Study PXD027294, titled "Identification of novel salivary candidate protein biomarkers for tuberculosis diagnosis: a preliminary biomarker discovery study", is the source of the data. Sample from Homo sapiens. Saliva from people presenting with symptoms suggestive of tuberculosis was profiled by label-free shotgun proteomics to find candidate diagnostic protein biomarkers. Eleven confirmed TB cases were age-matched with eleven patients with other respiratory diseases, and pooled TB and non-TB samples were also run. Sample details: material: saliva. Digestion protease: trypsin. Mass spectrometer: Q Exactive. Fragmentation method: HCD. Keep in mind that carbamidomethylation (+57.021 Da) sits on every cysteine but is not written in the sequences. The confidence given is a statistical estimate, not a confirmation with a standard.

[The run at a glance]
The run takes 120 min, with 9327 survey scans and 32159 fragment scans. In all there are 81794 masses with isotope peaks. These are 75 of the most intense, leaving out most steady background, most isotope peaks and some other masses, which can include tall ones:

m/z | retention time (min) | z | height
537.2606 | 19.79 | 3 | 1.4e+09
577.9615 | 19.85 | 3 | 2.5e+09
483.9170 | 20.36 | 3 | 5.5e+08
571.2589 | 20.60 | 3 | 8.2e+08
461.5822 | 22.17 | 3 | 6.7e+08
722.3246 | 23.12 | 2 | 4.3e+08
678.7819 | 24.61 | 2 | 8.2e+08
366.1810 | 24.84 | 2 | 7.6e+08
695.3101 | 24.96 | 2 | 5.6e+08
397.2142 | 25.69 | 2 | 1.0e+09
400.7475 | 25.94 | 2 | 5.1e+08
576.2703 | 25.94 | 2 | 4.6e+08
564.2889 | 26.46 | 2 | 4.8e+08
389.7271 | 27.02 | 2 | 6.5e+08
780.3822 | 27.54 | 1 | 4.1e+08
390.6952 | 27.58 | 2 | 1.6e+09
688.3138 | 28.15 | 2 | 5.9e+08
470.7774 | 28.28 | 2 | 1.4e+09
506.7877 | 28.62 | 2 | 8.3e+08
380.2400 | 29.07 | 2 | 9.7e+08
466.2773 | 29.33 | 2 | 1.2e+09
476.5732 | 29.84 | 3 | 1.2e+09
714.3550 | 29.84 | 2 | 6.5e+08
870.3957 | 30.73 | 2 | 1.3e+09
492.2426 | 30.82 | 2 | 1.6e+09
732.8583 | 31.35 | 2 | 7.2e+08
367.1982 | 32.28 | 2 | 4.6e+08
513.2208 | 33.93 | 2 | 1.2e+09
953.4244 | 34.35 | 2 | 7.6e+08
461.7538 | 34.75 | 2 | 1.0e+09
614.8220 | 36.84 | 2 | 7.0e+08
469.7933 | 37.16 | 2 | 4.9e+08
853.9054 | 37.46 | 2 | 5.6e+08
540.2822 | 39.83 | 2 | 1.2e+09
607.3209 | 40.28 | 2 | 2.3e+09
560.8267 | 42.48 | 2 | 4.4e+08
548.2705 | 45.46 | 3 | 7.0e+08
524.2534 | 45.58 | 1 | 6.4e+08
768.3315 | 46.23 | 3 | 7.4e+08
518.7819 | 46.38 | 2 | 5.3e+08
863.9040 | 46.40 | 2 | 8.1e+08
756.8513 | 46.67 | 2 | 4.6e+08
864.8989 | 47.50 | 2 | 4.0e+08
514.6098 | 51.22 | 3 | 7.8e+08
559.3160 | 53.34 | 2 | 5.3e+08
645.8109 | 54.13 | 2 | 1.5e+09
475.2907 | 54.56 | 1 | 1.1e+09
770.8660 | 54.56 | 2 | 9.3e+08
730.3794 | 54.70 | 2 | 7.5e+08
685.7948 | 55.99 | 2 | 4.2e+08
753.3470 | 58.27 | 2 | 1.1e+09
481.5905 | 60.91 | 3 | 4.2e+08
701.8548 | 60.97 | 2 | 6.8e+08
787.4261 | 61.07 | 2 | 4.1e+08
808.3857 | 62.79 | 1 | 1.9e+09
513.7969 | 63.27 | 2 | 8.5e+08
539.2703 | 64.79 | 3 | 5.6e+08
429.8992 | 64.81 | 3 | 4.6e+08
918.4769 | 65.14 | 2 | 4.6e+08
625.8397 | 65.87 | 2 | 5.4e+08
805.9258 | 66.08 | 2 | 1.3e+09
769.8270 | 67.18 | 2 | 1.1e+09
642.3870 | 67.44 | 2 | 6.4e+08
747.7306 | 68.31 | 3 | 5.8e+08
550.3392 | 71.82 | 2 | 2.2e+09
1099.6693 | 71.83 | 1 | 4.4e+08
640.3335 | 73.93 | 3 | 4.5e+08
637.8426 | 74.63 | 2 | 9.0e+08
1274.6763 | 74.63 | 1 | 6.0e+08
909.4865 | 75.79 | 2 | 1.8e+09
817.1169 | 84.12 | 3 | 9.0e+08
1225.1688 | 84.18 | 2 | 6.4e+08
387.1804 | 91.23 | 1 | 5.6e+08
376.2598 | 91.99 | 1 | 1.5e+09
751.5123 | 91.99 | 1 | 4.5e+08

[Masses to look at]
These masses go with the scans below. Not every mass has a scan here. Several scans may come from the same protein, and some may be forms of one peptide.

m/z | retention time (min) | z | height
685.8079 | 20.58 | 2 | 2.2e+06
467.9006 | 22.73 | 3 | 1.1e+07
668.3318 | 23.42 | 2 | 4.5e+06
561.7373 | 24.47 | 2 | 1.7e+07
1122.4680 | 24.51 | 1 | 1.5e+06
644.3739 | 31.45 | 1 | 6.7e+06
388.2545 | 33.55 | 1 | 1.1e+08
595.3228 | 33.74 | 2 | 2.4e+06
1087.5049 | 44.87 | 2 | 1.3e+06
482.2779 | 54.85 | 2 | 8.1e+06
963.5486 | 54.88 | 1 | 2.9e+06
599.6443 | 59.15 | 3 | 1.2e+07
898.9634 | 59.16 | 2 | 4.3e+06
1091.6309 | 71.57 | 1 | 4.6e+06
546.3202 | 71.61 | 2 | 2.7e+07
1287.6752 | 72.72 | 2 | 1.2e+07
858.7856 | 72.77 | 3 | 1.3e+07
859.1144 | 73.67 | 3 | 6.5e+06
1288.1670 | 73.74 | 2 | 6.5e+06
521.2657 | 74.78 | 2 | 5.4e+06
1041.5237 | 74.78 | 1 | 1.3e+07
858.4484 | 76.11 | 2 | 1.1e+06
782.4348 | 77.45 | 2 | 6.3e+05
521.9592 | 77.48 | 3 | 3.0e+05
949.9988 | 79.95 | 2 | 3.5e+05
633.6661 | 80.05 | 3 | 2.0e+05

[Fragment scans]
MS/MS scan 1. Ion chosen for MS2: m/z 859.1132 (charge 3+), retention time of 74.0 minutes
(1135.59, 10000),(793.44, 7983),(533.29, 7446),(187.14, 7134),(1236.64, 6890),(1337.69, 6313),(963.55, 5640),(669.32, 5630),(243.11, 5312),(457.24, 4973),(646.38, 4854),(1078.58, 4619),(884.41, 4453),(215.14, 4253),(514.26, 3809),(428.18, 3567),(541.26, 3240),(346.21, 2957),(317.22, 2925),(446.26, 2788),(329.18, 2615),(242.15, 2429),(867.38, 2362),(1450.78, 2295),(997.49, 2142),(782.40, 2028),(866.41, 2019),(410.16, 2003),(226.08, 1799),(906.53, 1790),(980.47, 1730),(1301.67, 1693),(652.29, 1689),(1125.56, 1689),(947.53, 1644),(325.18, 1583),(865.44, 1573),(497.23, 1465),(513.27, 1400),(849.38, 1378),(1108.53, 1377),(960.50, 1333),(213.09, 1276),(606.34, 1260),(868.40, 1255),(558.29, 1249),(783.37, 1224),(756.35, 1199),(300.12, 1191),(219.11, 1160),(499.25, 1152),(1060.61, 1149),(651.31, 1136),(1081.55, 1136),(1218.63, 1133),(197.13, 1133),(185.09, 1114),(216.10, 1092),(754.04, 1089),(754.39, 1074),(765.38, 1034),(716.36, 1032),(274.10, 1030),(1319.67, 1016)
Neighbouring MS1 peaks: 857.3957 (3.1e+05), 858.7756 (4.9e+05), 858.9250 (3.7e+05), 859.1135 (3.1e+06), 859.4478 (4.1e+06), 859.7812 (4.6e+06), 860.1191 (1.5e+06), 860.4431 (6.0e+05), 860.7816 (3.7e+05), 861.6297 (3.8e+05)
Annotation:
1135.59 y11
793.44 y7
533.29 y5
187.14 a2
1236.64 y12
1337.69 y13
963.55 y9
669.32 b6
243.11 int. NQ
457.24 b4
646.38 y6
1078.58 y10
884.41 b8
215.14 b2
428.18 int. QPDS
541.26 int. PDSQL
317.22 y3
446.26 y4
329.18 b3
242.15 int. QL
867.38 b8-NH3
1450.78 y14
997.49 b9
906.53 y8
980.47 b9-NH3
652.29 b6-NH3
1125.56 b10
1108.53 b10-NH3
213.09 int. PD
756.35 b7
300.12 int. PDS
651.31 b6-H2O
1218.63 y12-H2O
197.13 b2-H2O
185.09 int. PD-CO
216.10 int. SQ
274.10 int. TGN[Deamidated]
1319.67 y13-H2O
Proposed peptide: TLNQPDSQLQLTTGN[Deamidated]GLFLSEGLK
Conf.: secure
Alternative assignments: n/a

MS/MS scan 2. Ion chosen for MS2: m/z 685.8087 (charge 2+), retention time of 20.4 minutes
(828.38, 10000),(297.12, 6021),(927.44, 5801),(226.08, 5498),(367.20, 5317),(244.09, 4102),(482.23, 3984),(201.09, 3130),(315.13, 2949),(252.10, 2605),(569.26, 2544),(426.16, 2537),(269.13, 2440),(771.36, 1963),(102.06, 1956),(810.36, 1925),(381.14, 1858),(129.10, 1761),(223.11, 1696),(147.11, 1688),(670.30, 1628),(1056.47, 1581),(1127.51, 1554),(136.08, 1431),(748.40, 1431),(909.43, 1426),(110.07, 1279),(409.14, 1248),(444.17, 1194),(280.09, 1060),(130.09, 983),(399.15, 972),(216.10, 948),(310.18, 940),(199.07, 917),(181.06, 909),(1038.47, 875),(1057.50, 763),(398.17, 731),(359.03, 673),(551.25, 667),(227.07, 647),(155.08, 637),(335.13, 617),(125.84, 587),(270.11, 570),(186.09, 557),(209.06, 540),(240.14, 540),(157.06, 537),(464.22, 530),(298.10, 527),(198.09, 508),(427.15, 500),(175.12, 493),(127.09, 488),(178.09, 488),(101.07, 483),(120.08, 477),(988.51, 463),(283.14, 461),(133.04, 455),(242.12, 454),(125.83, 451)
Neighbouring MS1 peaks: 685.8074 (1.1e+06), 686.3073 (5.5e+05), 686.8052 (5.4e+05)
Annotation:
828.38 y8
297.12 b3-H2O
927.44 y9
226.08 b2-H2O
367.20 y3
244.09 b2
482.23 y4
201.09 int. AE
315.13 b3
569.26 y5
426.16 b4-H2O
771.36 y7
102.06 a1
810.36 y8-H2O
129.10 y1-H2O
147.11 y1
670.30 y6
1127.51 y11
136.08 immonium Y
909.43 y9-H2O
444.17 b4
130.09 y1-NH3
216.10 a2
310.18 y2
1038.47 y10-H2O
551.25 y5-H2O
227.07 b2-NH3
186.09 int. NA
464.22 y4-H2O
298.10 b3-NH3
427.15 b4-NH3
Proposed peptide: ENAEVGTTSN[Deamidated]GYK
Conf.: secure
Alternative assignments: n/a

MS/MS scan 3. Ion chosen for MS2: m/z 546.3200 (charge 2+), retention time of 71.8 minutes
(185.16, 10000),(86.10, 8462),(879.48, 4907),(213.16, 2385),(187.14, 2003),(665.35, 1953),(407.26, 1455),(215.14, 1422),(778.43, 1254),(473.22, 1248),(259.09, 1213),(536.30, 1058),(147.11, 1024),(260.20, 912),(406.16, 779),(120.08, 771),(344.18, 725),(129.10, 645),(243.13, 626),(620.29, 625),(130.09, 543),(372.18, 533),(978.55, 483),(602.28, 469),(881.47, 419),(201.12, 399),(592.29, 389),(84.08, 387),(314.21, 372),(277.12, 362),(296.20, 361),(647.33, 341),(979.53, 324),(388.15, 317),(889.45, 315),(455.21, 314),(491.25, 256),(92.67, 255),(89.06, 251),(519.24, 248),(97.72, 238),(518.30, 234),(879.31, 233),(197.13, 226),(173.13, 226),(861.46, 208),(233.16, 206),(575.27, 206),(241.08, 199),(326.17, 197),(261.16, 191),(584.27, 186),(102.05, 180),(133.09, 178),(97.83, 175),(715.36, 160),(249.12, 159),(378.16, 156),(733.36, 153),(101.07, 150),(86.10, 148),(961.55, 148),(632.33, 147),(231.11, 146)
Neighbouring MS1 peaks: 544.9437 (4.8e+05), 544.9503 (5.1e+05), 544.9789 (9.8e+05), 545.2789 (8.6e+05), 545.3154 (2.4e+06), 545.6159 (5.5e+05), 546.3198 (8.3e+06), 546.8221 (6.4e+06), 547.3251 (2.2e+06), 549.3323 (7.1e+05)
Annotation:
185.16 a2
86.10 immonium L/I
879.48 y7
213.16 b2
187.14 int. TL-CO
665.35 y5
407.26 y3
215.14 int. TL
778.43 y6
473.22 int. TLEE
259.09 int. EE
536.30 y4
147.11 y1
260.20 y2
406.16 int. EEF
120.08 immonium F
344.18 int. TLE
129.10 y1-H2O
243.13 int. LE
130.09 y1-NH3
372.18 int. LEE
978.55 y8
201.12 int. VT
84.08 immonium K-NH3
314.21 b3
277.12 int. EF
296.20 b3-H2O
647.33 y5-H2O
388.15 int. EEF-H2O
519.24 int. LEEF
518.30 y4-H2O
197.13 int. TL-H2O
173.13 int. VT-CO
861.46 y7-H2O
233.16 int. FL-CO
241.08 int. EE-H2O
326.17 int. TLE-H2O
261.16 int. FL
102.05 immonium E
249.12 int. EF-CO
Proposed peptide: LVTLEEFLK
Conf.: secure
Alternative assignments: n/a

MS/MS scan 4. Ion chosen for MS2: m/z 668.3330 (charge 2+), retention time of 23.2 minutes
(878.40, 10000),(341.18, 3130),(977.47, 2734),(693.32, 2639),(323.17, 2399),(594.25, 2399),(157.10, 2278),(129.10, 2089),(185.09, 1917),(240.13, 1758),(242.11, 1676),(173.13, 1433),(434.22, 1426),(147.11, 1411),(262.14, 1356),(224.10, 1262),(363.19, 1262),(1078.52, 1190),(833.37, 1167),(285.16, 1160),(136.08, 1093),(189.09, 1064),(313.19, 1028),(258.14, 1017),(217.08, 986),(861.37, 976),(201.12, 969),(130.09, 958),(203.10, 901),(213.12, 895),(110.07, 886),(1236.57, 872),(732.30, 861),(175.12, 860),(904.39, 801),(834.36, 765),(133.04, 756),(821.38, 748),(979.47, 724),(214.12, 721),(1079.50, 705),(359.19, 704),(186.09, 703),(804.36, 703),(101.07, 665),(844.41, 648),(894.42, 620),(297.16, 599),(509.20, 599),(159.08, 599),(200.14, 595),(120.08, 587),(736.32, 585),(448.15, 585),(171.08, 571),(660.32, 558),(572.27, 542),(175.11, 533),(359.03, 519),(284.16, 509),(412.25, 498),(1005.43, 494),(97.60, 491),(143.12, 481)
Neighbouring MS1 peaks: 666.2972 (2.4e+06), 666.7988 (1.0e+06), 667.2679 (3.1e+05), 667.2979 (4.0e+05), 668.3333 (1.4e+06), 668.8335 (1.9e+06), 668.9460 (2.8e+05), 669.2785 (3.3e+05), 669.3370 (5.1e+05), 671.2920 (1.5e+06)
Annotation:
878.40 y8
341.18 b4-H2O
977.47 y9
693.32 y6
594.25 y5
157.10 b2
129.10 a2
185.09 int. TT-H2O
240.13 b3-H2O
173.13 int. TV-CO
434.22 y4
147.11 y1
262.14 y2
363.19 y3
1078.52 y10
285.16 int. VGQ
189.09 int. TD-CO
258.14 b3
217.08 int. TD
861.37 y8-NH3
201.12 int. TV
130.09 y1-NH3
203.10 int. TT
1236.57 y12
133.04 immonium C(cam)
821.38 y7
359.19 b4
186.09 int. GQ
804.36 y7-NH3
101.07 immonium Q
159.08 int. GT
448.15 int. CATD
175.11 int. TT-CO
Proposed peptide: VGTTVGQVCATDK
Conf.: secure
Alternative assignments: n/a

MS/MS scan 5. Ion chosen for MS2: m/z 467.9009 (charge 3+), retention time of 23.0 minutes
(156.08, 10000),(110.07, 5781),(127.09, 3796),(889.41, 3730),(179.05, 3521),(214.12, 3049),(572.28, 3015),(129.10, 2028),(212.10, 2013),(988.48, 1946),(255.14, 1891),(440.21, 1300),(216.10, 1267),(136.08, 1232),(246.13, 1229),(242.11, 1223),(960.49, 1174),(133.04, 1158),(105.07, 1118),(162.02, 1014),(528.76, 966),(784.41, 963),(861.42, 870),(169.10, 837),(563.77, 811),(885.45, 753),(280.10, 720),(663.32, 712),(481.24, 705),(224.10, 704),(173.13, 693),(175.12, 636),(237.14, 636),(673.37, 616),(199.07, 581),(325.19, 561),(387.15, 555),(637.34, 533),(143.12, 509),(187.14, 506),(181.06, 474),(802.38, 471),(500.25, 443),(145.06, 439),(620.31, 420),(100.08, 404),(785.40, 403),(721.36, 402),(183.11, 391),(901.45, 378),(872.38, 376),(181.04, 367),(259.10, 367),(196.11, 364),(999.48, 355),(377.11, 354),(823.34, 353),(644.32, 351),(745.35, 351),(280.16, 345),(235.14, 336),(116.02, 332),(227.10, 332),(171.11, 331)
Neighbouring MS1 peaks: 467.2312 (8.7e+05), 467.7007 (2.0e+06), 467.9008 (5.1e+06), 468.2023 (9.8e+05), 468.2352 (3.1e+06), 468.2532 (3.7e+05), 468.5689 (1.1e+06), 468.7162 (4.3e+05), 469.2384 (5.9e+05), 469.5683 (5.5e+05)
Annotation: none made
Proposed peptide: not identified

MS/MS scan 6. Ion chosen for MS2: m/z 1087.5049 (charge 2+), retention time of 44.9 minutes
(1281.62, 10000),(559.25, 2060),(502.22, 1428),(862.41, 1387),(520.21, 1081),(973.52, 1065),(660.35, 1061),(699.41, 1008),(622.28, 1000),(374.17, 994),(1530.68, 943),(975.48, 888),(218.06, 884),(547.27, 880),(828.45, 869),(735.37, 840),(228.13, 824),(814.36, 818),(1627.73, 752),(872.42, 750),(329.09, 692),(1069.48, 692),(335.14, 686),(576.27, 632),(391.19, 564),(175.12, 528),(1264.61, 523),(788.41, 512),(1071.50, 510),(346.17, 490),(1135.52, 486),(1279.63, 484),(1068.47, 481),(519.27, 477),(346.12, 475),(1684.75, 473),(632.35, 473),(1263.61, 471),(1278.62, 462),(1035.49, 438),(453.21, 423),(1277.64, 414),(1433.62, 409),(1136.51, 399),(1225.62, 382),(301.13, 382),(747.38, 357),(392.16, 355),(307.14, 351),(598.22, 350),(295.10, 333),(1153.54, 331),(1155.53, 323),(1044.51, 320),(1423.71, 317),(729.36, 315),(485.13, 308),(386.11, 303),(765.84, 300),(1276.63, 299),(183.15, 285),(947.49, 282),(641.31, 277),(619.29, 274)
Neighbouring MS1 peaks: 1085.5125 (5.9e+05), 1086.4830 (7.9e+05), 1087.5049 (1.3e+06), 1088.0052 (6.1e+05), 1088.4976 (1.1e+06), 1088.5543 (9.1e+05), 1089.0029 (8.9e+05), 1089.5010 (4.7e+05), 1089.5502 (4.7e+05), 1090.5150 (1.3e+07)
Annotation:
660.35 y5
547.27 y4
814.36 b13++
1627.73 b13
175.12 y1
788.41 y6
Proposed peptide: LYCNVDSN[Deamidated]KQYQLADWR
Conf.: outside chance
Alternative assignments: LYCN[Deamidated]VDSNKQYQLADWR (outside chance); LYCNVDSNKQ[Deamidated]YQLADWR (outside chance); LYETFNREMSREAGNNSR (outside chance)

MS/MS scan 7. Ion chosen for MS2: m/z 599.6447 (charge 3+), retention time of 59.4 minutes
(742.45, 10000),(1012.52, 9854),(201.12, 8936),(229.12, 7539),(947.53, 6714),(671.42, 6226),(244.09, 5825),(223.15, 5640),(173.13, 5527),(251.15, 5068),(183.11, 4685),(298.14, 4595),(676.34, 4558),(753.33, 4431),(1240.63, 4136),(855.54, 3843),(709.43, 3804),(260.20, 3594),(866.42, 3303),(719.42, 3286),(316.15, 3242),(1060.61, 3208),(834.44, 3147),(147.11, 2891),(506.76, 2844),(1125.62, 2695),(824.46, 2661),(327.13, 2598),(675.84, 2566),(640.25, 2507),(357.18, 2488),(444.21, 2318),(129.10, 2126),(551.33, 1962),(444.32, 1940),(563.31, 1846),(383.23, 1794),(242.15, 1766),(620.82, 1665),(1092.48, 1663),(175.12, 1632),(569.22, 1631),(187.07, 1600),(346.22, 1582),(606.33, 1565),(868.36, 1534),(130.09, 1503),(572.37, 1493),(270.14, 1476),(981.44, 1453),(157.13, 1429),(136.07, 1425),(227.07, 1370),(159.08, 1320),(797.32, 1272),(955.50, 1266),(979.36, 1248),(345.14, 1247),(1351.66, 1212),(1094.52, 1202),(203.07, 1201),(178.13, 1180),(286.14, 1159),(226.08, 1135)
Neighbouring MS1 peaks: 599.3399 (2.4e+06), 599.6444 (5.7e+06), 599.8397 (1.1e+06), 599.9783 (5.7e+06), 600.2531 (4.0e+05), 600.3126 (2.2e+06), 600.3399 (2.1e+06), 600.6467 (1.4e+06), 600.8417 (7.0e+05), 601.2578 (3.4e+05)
Annotation:
1012.52 y9
201.12 a2
229.12 b2
298.14 b3-H2O
676.34 y12-NH3++
1240.63 y11
709.43 y6
260.20 y2
316.15 b3
147.11 y1
506.76 y9++
824.46 y7
675.84 y12-H2O++
357.18 int. LQD
444.21 int. DSLQ
129.10 y1-H2O
444.32 y4
563.31 y10++
620.82 y11++
130.09 y1-NH3
572.37 y5
955.50 y8
1351.66 y12-NH3
286.14 int. DIG
Proposed peptide: LDSLQDIGMDHQALLK
Conf.: secure
Alternative assignments: n/a

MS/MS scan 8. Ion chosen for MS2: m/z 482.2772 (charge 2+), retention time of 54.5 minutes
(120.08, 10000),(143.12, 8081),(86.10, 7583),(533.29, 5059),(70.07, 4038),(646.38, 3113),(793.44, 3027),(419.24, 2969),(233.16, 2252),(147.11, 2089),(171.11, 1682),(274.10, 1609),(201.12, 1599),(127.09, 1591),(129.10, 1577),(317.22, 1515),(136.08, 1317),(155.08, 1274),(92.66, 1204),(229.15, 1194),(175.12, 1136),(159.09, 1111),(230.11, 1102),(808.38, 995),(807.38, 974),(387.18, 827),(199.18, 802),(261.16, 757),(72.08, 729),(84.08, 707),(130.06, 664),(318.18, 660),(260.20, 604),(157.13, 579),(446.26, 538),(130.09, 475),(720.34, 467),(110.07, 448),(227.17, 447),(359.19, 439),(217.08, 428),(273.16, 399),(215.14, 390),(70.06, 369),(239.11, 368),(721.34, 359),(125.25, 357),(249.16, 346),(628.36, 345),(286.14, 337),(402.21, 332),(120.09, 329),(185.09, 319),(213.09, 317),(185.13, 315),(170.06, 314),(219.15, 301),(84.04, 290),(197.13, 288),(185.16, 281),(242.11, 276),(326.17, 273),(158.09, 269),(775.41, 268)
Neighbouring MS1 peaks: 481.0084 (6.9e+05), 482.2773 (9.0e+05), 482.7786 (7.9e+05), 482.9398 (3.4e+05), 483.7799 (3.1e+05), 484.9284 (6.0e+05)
Against scan 1, this peptide measures about 1611.78 Da lighter. The peaks in common include that scan's y3, y4, y5, y6 and y7.
Annotation:
120.08 immonium F
143.12 a2
86.10 immonium L/I
533.29 y5
646.38 y6
793.44 y7
233.16 int. LF-CO
147.11 y1
171.11 b2
274.10 int. SEG
201.12 int. LS
129.10 y1-H2O
317.22 y3
387.18 int. LSEG
261.16 int. LF
84.08 immonium K-NH3
318.18 b3
260.20 y2
446.26 y4
130.09 y1-NH3
217.08 int. SE
628.36 y6-H2O
84.04 immonium E-H2O
Proposed peptide: GLFLSEGLK
Conf.: secure
Alternative assignments: n/a

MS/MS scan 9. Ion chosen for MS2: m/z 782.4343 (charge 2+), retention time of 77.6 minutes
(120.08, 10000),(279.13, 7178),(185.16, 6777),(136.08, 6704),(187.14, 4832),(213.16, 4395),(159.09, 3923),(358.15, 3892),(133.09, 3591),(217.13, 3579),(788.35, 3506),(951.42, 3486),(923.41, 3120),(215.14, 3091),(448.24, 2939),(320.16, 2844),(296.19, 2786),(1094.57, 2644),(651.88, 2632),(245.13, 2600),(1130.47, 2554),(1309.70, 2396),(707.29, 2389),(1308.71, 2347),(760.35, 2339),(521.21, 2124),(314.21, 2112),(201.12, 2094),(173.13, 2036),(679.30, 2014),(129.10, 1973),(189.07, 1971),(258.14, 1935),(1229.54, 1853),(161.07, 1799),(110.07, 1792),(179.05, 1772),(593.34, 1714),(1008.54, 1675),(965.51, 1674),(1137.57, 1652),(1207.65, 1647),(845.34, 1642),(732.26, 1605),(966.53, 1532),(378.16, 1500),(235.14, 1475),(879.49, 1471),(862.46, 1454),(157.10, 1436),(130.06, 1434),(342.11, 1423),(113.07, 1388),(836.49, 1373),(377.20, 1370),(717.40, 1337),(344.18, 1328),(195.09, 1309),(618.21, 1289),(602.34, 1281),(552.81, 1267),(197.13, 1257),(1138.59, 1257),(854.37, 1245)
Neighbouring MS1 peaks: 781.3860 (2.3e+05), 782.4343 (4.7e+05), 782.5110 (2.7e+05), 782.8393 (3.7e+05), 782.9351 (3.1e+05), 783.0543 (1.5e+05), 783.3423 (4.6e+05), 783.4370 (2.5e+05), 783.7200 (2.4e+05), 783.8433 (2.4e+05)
Compared with scan 3, this peptide measures about 472.23 Da heavier. The peaks in common include scan 3's b2 and b3. Moved by the same mass: that scan's y3 to 879.49 (y7 here), y4 to 1008.54 (y8 here), y5 to 1137.57 (y9 here).
Annotation:
120.08 immonium F
185.16 a2
213.16 b2
448.24 y4
296.19 b3-H2O
314.21 b3
129.10 y1-H2O
258.14 y2-H2O
1008.54 y8
1137.57 y9
879.49 y7
862.46 y7-NH3
377.20 y3
344.18 int. TLE
Proposed peptide: LVTLEEFLK[Carbamyl]ATEK
Conf.: probable
Alternative assignments: n/a

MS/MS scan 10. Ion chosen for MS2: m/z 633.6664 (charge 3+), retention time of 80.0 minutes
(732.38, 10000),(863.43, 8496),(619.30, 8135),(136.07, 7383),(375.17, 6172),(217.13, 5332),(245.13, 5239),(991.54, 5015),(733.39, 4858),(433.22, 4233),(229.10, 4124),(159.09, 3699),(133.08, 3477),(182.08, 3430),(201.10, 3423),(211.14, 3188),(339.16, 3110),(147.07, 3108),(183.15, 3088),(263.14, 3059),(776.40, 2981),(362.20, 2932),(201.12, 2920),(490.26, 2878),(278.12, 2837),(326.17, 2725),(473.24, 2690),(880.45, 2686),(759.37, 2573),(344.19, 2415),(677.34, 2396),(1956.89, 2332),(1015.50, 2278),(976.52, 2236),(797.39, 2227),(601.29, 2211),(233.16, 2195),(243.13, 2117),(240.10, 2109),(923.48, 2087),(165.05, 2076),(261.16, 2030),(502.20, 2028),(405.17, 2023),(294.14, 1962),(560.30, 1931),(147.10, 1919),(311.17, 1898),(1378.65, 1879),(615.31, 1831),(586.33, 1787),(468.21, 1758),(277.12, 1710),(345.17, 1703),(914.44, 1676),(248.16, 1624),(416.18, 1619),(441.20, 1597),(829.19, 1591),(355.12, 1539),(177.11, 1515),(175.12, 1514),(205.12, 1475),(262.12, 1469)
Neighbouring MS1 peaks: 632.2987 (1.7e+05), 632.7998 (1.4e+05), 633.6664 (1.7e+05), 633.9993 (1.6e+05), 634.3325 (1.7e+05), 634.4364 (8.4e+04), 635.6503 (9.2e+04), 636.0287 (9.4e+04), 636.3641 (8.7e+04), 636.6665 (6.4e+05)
Annotation:
732.38 y6
863.43 y7
619.30 y5
433.22 b3
776.40 b6
362.20 y3
490.26 y4
473.24 y4-NH3
759.37 b6-NH3
344.19 y3-H2O
677.34 b5
976.52 y8
601.29 y5-H2O
923.48 b7
345.17 y3-NH3
248.16 y2
262.12 b2
Proposed peptide: FNK[Carbamyl]PFVFLMIEQNTK
Conf.: probable
Alternative assignments: n/a

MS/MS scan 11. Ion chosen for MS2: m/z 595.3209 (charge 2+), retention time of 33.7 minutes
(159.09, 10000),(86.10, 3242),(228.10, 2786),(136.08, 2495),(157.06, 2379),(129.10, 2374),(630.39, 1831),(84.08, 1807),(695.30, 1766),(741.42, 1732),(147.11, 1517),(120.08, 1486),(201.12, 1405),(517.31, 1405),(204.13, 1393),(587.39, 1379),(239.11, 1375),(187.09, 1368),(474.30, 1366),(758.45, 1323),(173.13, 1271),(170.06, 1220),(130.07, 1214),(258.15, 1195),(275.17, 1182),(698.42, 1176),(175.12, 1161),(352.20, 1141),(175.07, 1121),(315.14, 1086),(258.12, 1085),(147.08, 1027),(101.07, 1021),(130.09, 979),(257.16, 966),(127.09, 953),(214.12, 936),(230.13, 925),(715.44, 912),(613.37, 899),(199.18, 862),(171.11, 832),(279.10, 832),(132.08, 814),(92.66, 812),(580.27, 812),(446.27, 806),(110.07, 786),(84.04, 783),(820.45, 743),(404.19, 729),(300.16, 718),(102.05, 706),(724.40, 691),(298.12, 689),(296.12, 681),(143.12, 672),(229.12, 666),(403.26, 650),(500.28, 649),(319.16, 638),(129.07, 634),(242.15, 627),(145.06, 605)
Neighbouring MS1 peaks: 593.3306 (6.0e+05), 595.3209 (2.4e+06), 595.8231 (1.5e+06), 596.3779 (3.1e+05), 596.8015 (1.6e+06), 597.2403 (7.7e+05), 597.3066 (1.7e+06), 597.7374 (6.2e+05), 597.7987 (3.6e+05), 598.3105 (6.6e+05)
Annotation:
159.09 immonium W
86.10 immonium L/I
228.10 b3-H2O
157.06 b2-H2O
129.10 y1-H2O
630.39 y5
84.08 immonium K-NH3
741.42 y6-NH3
147.11 y1
517.31 y4
758.45 y6
258.15 y2-NH3
275.17 y2
175.07 b2
315.14 int. WQ
258.12 int. AW
147.08 a2
101.07 immonium Q
130.09 y1-NH3
257.16 y2-H2O
230.13 int. AW-CO
613.37 y5-NH3
446.27 y3
84.04 immonium Q-NH3
500.28 y4-NH3
242.15 int. QL
Proposed peptide: SSAWQLAK[Carbamyl]QK
Conf.: probable
Alternative assignments: n/a

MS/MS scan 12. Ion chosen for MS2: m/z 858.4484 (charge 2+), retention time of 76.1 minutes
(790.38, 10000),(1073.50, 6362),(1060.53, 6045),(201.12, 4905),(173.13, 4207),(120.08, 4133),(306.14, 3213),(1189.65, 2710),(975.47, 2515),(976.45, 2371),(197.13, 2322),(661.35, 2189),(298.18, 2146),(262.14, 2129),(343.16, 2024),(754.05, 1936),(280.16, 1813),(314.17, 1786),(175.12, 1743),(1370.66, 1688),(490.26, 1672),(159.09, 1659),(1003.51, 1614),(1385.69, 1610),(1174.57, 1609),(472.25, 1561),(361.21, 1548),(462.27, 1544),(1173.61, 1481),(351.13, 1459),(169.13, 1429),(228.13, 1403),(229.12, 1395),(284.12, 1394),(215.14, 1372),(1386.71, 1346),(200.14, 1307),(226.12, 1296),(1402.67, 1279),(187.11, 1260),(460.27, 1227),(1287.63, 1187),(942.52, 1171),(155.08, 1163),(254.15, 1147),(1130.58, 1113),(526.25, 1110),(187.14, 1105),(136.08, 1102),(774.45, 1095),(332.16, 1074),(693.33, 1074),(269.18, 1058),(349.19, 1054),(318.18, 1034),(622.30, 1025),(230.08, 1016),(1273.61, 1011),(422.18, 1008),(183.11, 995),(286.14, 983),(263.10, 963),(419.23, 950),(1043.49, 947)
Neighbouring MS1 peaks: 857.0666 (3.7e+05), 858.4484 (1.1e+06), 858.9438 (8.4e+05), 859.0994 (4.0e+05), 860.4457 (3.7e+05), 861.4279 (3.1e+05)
Annotation:
1060.53 y10
201.12 b2
173.13 a2
661.35 y6
262.14 y2
343.16 int. LDN
314.17 int. VVD
1003.51 y9
361.21 y3
1173.61 y11
1402.67 y13
460.27 y4
1287.63 y12
526.25 b5-NH3
693.33 y13-NH3++
183.11 b2-H2O
1043.49 y10-NH3
Proposed peptide: SLLDNLGNDLSNVVDK
Conf.: secure
Alternative assignments: n/a

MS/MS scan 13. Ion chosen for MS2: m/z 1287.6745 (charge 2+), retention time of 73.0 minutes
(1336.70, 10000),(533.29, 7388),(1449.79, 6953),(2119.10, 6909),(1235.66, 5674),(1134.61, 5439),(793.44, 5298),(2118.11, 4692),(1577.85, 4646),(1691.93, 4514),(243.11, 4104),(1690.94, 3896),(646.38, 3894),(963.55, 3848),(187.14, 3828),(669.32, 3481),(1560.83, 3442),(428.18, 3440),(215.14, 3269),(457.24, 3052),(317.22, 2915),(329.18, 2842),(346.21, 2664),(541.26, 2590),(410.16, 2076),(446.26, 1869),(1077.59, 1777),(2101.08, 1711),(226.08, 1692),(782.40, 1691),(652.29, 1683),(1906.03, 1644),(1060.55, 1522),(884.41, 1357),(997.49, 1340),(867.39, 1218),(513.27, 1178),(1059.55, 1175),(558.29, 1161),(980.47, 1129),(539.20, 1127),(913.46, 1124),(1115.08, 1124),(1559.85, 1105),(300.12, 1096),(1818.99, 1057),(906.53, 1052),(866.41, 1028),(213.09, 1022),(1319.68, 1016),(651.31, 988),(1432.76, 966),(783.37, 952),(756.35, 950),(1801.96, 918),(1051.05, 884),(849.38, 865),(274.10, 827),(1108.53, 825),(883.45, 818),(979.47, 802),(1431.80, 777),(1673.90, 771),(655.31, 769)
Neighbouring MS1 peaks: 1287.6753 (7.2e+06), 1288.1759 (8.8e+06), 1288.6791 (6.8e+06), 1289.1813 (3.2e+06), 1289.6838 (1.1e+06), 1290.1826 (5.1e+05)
Relative to scan 1, the neutral mass is about 0.98 Da lighter. Recurring here: that scan's b9, y3, y4, y5, y6, y7, y8 and y9. Moved by the same mass: scan 1's y10 to 1077.59, y11 to 1134.61, y12 to 1235.66, y13 to 1336.70, y14 to 1449.79.
Annotation:
1336.70 y13
533.29 y5
1449.79 y14
2119.10 y20 M+1
1235.66 y12
1134.61 y11
793.44 y7
2118.11 y20
1577.85 y15
1691.93 y16 M+1
243.11 int. NQ
1690.94 y16
646.38 y6
963.55 y9
187.14 a2
669.32 b6
1560.83 y15-NH3
428.18 int. QPDS
215.14 b2
457.24 b4
317.22 y3
329.18 b3
541.26 int. PDSQL
446.26 y4
1077.59 y10
2101.08 y20-NH3
652.29 b6-NH3
1906.03 y18
884.41 b8
997.49 b9
867.39 b8-NH3
1059.55 y20++
980.47 b9-NH3
1115.08 y21-NH3++
1559.85 y15-H2O
300.12 int. PDS
1818.99 y17
906.53 y8
213.09 int. PD
1319.68 y13-NH3
651.31 b6-H2O
1432.76 y14-NH3
756.35 b7
1801.96 y17-NH3
1051.05 y20-NH3++
274.10 int. SEG
1108.53 b10-NH3
979.47 b9-H2O
1673.90 y16-NH3
Proposed peptide: TLNQPDSQLQLTTGNGLFLSEGLK
Conf.: secure
Alternative assignments: n/a

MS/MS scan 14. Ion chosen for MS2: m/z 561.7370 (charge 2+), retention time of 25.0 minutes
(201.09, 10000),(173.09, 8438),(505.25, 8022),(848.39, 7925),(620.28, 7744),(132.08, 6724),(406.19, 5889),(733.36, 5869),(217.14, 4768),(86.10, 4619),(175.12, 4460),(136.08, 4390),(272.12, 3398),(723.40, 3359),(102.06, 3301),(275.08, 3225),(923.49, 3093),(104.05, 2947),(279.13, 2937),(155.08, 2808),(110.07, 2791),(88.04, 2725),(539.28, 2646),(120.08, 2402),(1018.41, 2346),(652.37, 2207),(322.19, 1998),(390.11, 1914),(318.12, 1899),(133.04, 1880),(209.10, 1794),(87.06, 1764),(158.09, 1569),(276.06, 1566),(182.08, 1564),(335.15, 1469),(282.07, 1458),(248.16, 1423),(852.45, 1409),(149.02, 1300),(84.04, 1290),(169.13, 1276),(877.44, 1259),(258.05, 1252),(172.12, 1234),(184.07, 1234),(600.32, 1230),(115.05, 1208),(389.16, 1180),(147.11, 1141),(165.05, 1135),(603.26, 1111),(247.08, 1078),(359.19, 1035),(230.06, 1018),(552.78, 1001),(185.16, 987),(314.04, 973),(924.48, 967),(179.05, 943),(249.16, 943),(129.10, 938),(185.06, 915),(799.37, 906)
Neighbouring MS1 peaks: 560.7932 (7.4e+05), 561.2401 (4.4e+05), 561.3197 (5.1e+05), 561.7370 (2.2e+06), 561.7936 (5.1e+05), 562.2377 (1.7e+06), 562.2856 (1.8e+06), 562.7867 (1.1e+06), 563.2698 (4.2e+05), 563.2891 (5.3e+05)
Annotation:
505.25 y4
848.39 y7
620.28 y5
406.19 y3
733.36 y6
86.10 immonium L/I
175.12 y1
275.08 b2
88.04 immonium D
390.11 b3
318.12 y2-NH3
133.04 immonium C(cam)
87.06 a1
158.09 y1-NH3
335.15 y2
258.05 b2-NH3
389.16 y3-NH3
247.08 a2
Proposed peptide: NCDLDVACR
Conf.: secure
Alternative assignments: n/a
Probable co-eluting peptide: AEAEALYQTK (2+), giving y1 147.11, b2 201.09, y2 248.16, b3 272.12, y4 539.28, y5 652.37, y6 723.40, y8 923.49

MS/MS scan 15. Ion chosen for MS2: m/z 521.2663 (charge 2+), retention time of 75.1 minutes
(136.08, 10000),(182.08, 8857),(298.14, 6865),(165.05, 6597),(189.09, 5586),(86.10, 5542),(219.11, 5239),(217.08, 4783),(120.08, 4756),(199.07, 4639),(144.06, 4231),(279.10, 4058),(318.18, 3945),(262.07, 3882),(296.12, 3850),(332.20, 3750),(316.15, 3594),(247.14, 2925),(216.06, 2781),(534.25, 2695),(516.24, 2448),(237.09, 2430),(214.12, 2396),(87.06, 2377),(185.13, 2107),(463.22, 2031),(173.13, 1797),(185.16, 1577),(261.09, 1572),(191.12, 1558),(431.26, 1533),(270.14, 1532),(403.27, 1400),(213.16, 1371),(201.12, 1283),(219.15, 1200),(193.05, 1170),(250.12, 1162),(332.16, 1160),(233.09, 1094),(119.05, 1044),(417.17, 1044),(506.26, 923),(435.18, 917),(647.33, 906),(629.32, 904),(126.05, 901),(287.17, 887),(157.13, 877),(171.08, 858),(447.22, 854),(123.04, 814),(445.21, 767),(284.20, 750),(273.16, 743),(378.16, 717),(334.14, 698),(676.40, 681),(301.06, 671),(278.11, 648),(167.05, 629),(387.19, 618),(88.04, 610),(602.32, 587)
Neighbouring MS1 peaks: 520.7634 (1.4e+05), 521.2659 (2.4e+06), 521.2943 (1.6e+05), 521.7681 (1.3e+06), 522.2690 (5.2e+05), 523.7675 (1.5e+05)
Annotation:
136.08 immonium Y
182.08 y1
298.14 b3-H2O
189.09 a2
86.10 immonium L/I
219.11 int. FA
217.08 b2
120.08 immonium F
199.07 b2-H2O
279.10 y2-NH3
318.18 int. VFA
296.12 y2
332.20 int. FAL
316.15 b3
247.14 int. VF
534.25 b5
516.24 b5-H2O
214.12 int. VN
87.06 immonium N
185.13 int. AL
463.22 b4
173.13 int. TV-CO
185.16 int. LV-CO
191.12 int. FA-CO
431.26 int. VFAL
213.16 int. LV
201.12 int. TV
219.15 int. VF-CO
506.26 a5
647.33 b6
629.32 b6-H2O
157.13 int. AL-CO
445.21 b4-H2O
284.20 int. ALV
378.16 y3-NH3
278.11 y2-H2O
88.04 a1
Proposed peptide: DTVFALVNY
Conf.: secure
Alternative assignments: n/a

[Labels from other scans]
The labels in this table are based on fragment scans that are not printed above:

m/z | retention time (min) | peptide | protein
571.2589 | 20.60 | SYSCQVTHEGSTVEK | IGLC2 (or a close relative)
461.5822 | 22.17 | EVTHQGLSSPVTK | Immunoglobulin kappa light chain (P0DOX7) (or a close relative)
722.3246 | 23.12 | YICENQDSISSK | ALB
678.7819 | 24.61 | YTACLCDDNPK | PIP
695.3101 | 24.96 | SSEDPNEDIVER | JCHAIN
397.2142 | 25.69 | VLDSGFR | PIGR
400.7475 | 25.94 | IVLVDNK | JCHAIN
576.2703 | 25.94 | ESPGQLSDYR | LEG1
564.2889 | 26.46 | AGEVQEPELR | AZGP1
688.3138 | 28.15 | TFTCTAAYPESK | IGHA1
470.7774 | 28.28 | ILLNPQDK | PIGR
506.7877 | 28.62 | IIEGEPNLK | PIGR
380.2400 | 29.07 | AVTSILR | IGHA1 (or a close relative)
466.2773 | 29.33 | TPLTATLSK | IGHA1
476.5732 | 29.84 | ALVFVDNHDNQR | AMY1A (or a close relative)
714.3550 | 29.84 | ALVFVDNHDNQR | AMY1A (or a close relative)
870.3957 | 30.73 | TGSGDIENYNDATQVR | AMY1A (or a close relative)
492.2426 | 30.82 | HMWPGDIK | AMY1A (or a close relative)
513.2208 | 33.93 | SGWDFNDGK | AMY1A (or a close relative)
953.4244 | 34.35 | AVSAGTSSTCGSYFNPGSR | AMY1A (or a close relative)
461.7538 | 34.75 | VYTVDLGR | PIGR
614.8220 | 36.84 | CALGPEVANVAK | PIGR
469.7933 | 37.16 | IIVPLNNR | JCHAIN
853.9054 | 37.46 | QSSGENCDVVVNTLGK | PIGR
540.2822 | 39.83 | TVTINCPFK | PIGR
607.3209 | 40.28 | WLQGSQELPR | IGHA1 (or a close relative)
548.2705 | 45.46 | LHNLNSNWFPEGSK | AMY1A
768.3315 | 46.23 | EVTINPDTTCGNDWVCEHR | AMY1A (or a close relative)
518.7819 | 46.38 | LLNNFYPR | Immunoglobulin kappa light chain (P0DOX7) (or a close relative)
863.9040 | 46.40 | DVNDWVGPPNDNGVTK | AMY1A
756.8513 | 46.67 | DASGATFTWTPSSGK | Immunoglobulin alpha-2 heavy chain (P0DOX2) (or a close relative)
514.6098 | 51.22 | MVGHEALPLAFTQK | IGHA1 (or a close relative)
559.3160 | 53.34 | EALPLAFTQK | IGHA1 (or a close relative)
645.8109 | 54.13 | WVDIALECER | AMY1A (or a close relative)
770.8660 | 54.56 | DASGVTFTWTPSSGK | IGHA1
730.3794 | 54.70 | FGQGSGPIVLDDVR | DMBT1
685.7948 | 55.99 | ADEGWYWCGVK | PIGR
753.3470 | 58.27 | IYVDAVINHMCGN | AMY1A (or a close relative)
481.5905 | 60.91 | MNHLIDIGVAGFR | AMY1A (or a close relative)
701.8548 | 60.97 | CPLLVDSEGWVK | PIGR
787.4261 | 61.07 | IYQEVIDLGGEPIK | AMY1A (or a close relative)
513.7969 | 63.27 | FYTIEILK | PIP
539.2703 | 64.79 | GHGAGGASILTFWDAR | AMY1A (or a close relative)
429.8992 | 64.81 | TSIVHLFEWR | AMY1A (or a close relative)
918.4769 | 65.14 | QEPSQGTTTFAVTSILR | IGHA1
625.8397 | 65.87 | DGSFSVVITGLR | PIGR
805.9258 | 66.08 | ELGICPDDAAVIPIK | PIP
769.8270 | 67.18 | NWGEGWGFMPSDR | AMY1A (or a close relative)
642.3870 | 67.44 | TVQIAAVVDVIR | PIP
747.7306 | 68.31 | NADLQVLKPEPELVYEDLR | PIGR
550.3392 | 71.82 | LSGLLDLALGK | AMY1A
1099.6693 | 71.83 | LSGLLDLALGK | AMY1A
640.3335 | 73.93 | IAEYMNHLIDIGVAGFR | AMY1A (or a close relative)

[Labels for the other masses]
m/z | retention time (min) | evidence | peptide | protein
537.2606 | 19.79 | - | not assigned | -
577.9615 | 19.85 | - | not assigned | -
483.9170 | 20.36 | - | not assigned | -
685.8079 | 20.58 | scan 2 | ENAEVGTTSN[Deamidated]GYK | DSC2
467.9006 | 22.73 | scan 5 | not assigned | -
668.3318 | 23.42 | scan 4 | VGTTVGQVCATDK | DSC2
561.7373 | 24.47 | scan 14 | NCDLDVACR | ALDH3A1
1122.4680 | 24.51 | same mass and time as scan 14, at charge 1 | NCDLDVACR | ALDH3A1
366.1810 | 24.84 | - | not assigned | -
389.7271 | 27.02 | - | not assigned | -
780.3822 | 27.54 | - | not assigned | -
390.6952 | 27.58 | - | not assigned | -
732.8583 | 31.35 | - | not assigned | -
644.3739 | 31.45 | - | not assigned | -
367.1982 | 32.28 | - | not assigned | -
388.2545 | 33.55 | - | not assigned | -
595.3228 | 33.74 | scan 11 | SSAWQLAK[Carbamyl]QK | BPIFA2
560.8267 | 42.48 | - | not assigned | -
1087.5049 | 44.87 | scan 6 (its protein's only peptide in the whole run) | LYCNVDSN[Deamidated]KQYQLADWR (only a guess) | EXOSC10, if the peptide is right (rests on one peptide)
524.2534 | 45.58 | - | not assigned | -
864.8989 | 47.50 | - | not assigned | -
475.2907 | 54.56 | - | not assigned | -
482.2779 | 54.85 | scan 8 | GLFLSEGLK | SERPINA1
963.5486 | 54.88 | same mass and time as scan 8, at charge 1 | GLFLSEGLK | SERPINA1
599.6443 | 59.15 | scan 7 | LDSLQDIGMDHQALLK | NUCB2
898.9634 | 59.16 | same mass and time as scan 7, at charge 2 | LDSLQDIGMDHQALLK | NUCB2
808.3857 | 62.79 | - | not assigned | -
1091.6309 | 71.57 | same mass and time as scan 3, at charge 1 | LVTLEEFLK | NUCB2
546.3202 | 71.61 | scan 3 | LVTLEEFLK | NUCB2
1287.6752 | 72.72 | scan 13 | TLNQPDSQLQLTTGNGLFLSEGLK | SERPINA1
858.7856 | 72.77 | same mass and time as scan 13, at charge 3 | TLNQPDSQLQLTTGNGLFLSEGLK | SERPINA1
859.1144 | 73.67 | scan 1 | TLNQPDSQLQLTTGN[Deamidated]GLFLSEGLK | SERPINA1
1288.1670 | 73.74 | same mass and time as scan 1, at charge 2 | TLNQPDSQLQLTTGN[Deamidated]GLFLSEGLK | SERPINA1
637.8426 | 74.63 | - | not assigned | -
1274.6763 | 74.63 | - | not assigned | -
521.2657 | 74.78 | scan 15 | DTVFALVNY | SERPINA1
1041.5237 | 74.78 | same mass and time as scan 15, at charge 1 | DTVFALVNY | SERPINA1
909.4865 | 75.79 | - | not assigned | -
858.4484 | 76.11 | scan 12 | SLLDNLGNDLSNVVDK | BPIFA2
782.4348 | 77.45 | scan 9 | LVTLEEFLK[Carbamyl]ATEK | NUCB2
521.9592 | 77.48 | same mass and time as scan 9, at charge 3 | LVTLEEFLK[Carbamyl]ATEK | NUCB2
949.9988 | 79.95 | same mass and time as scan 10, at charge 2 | FNK[Carbamyl]PFVFLMIEQNTK | SERPINA1
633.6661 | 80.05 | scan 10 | FNK[Carbamyl]PFVFLMIEQNTK | SERPINA1
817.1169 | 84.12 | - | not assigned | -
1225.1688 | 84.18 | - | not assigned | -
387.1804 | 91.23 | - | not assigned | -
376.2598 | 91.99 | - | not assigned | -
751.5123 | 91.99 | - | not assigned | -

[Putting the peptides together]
- Scans 1, 8, 10, 13 and 15: 4 peptides of Alpha-1-antitrypsin (SERPINA1, P01009). These scans cover residues 126-149, 203-211 and 390-404 of its 418 residues.
- Scans 2 and 4: 2 peptides of Desmocollin-2 (DSC2, Q02487). These scans cover residues 258-270 and 482-494 of its 901 residues.
- Scans 3, 7 and 9: 3 peptides of Nucleobindin-2 (NUCB2, P80303). These scans cover residues 122-137 and 312-324 of its 420 residues.
- Scans 11 and 12: 2 peptides of BPI fold-containing family A member 2 (BPIFA2, Q96DR5). These scans cover residues 20-35 and 68-77 of its 249 residues.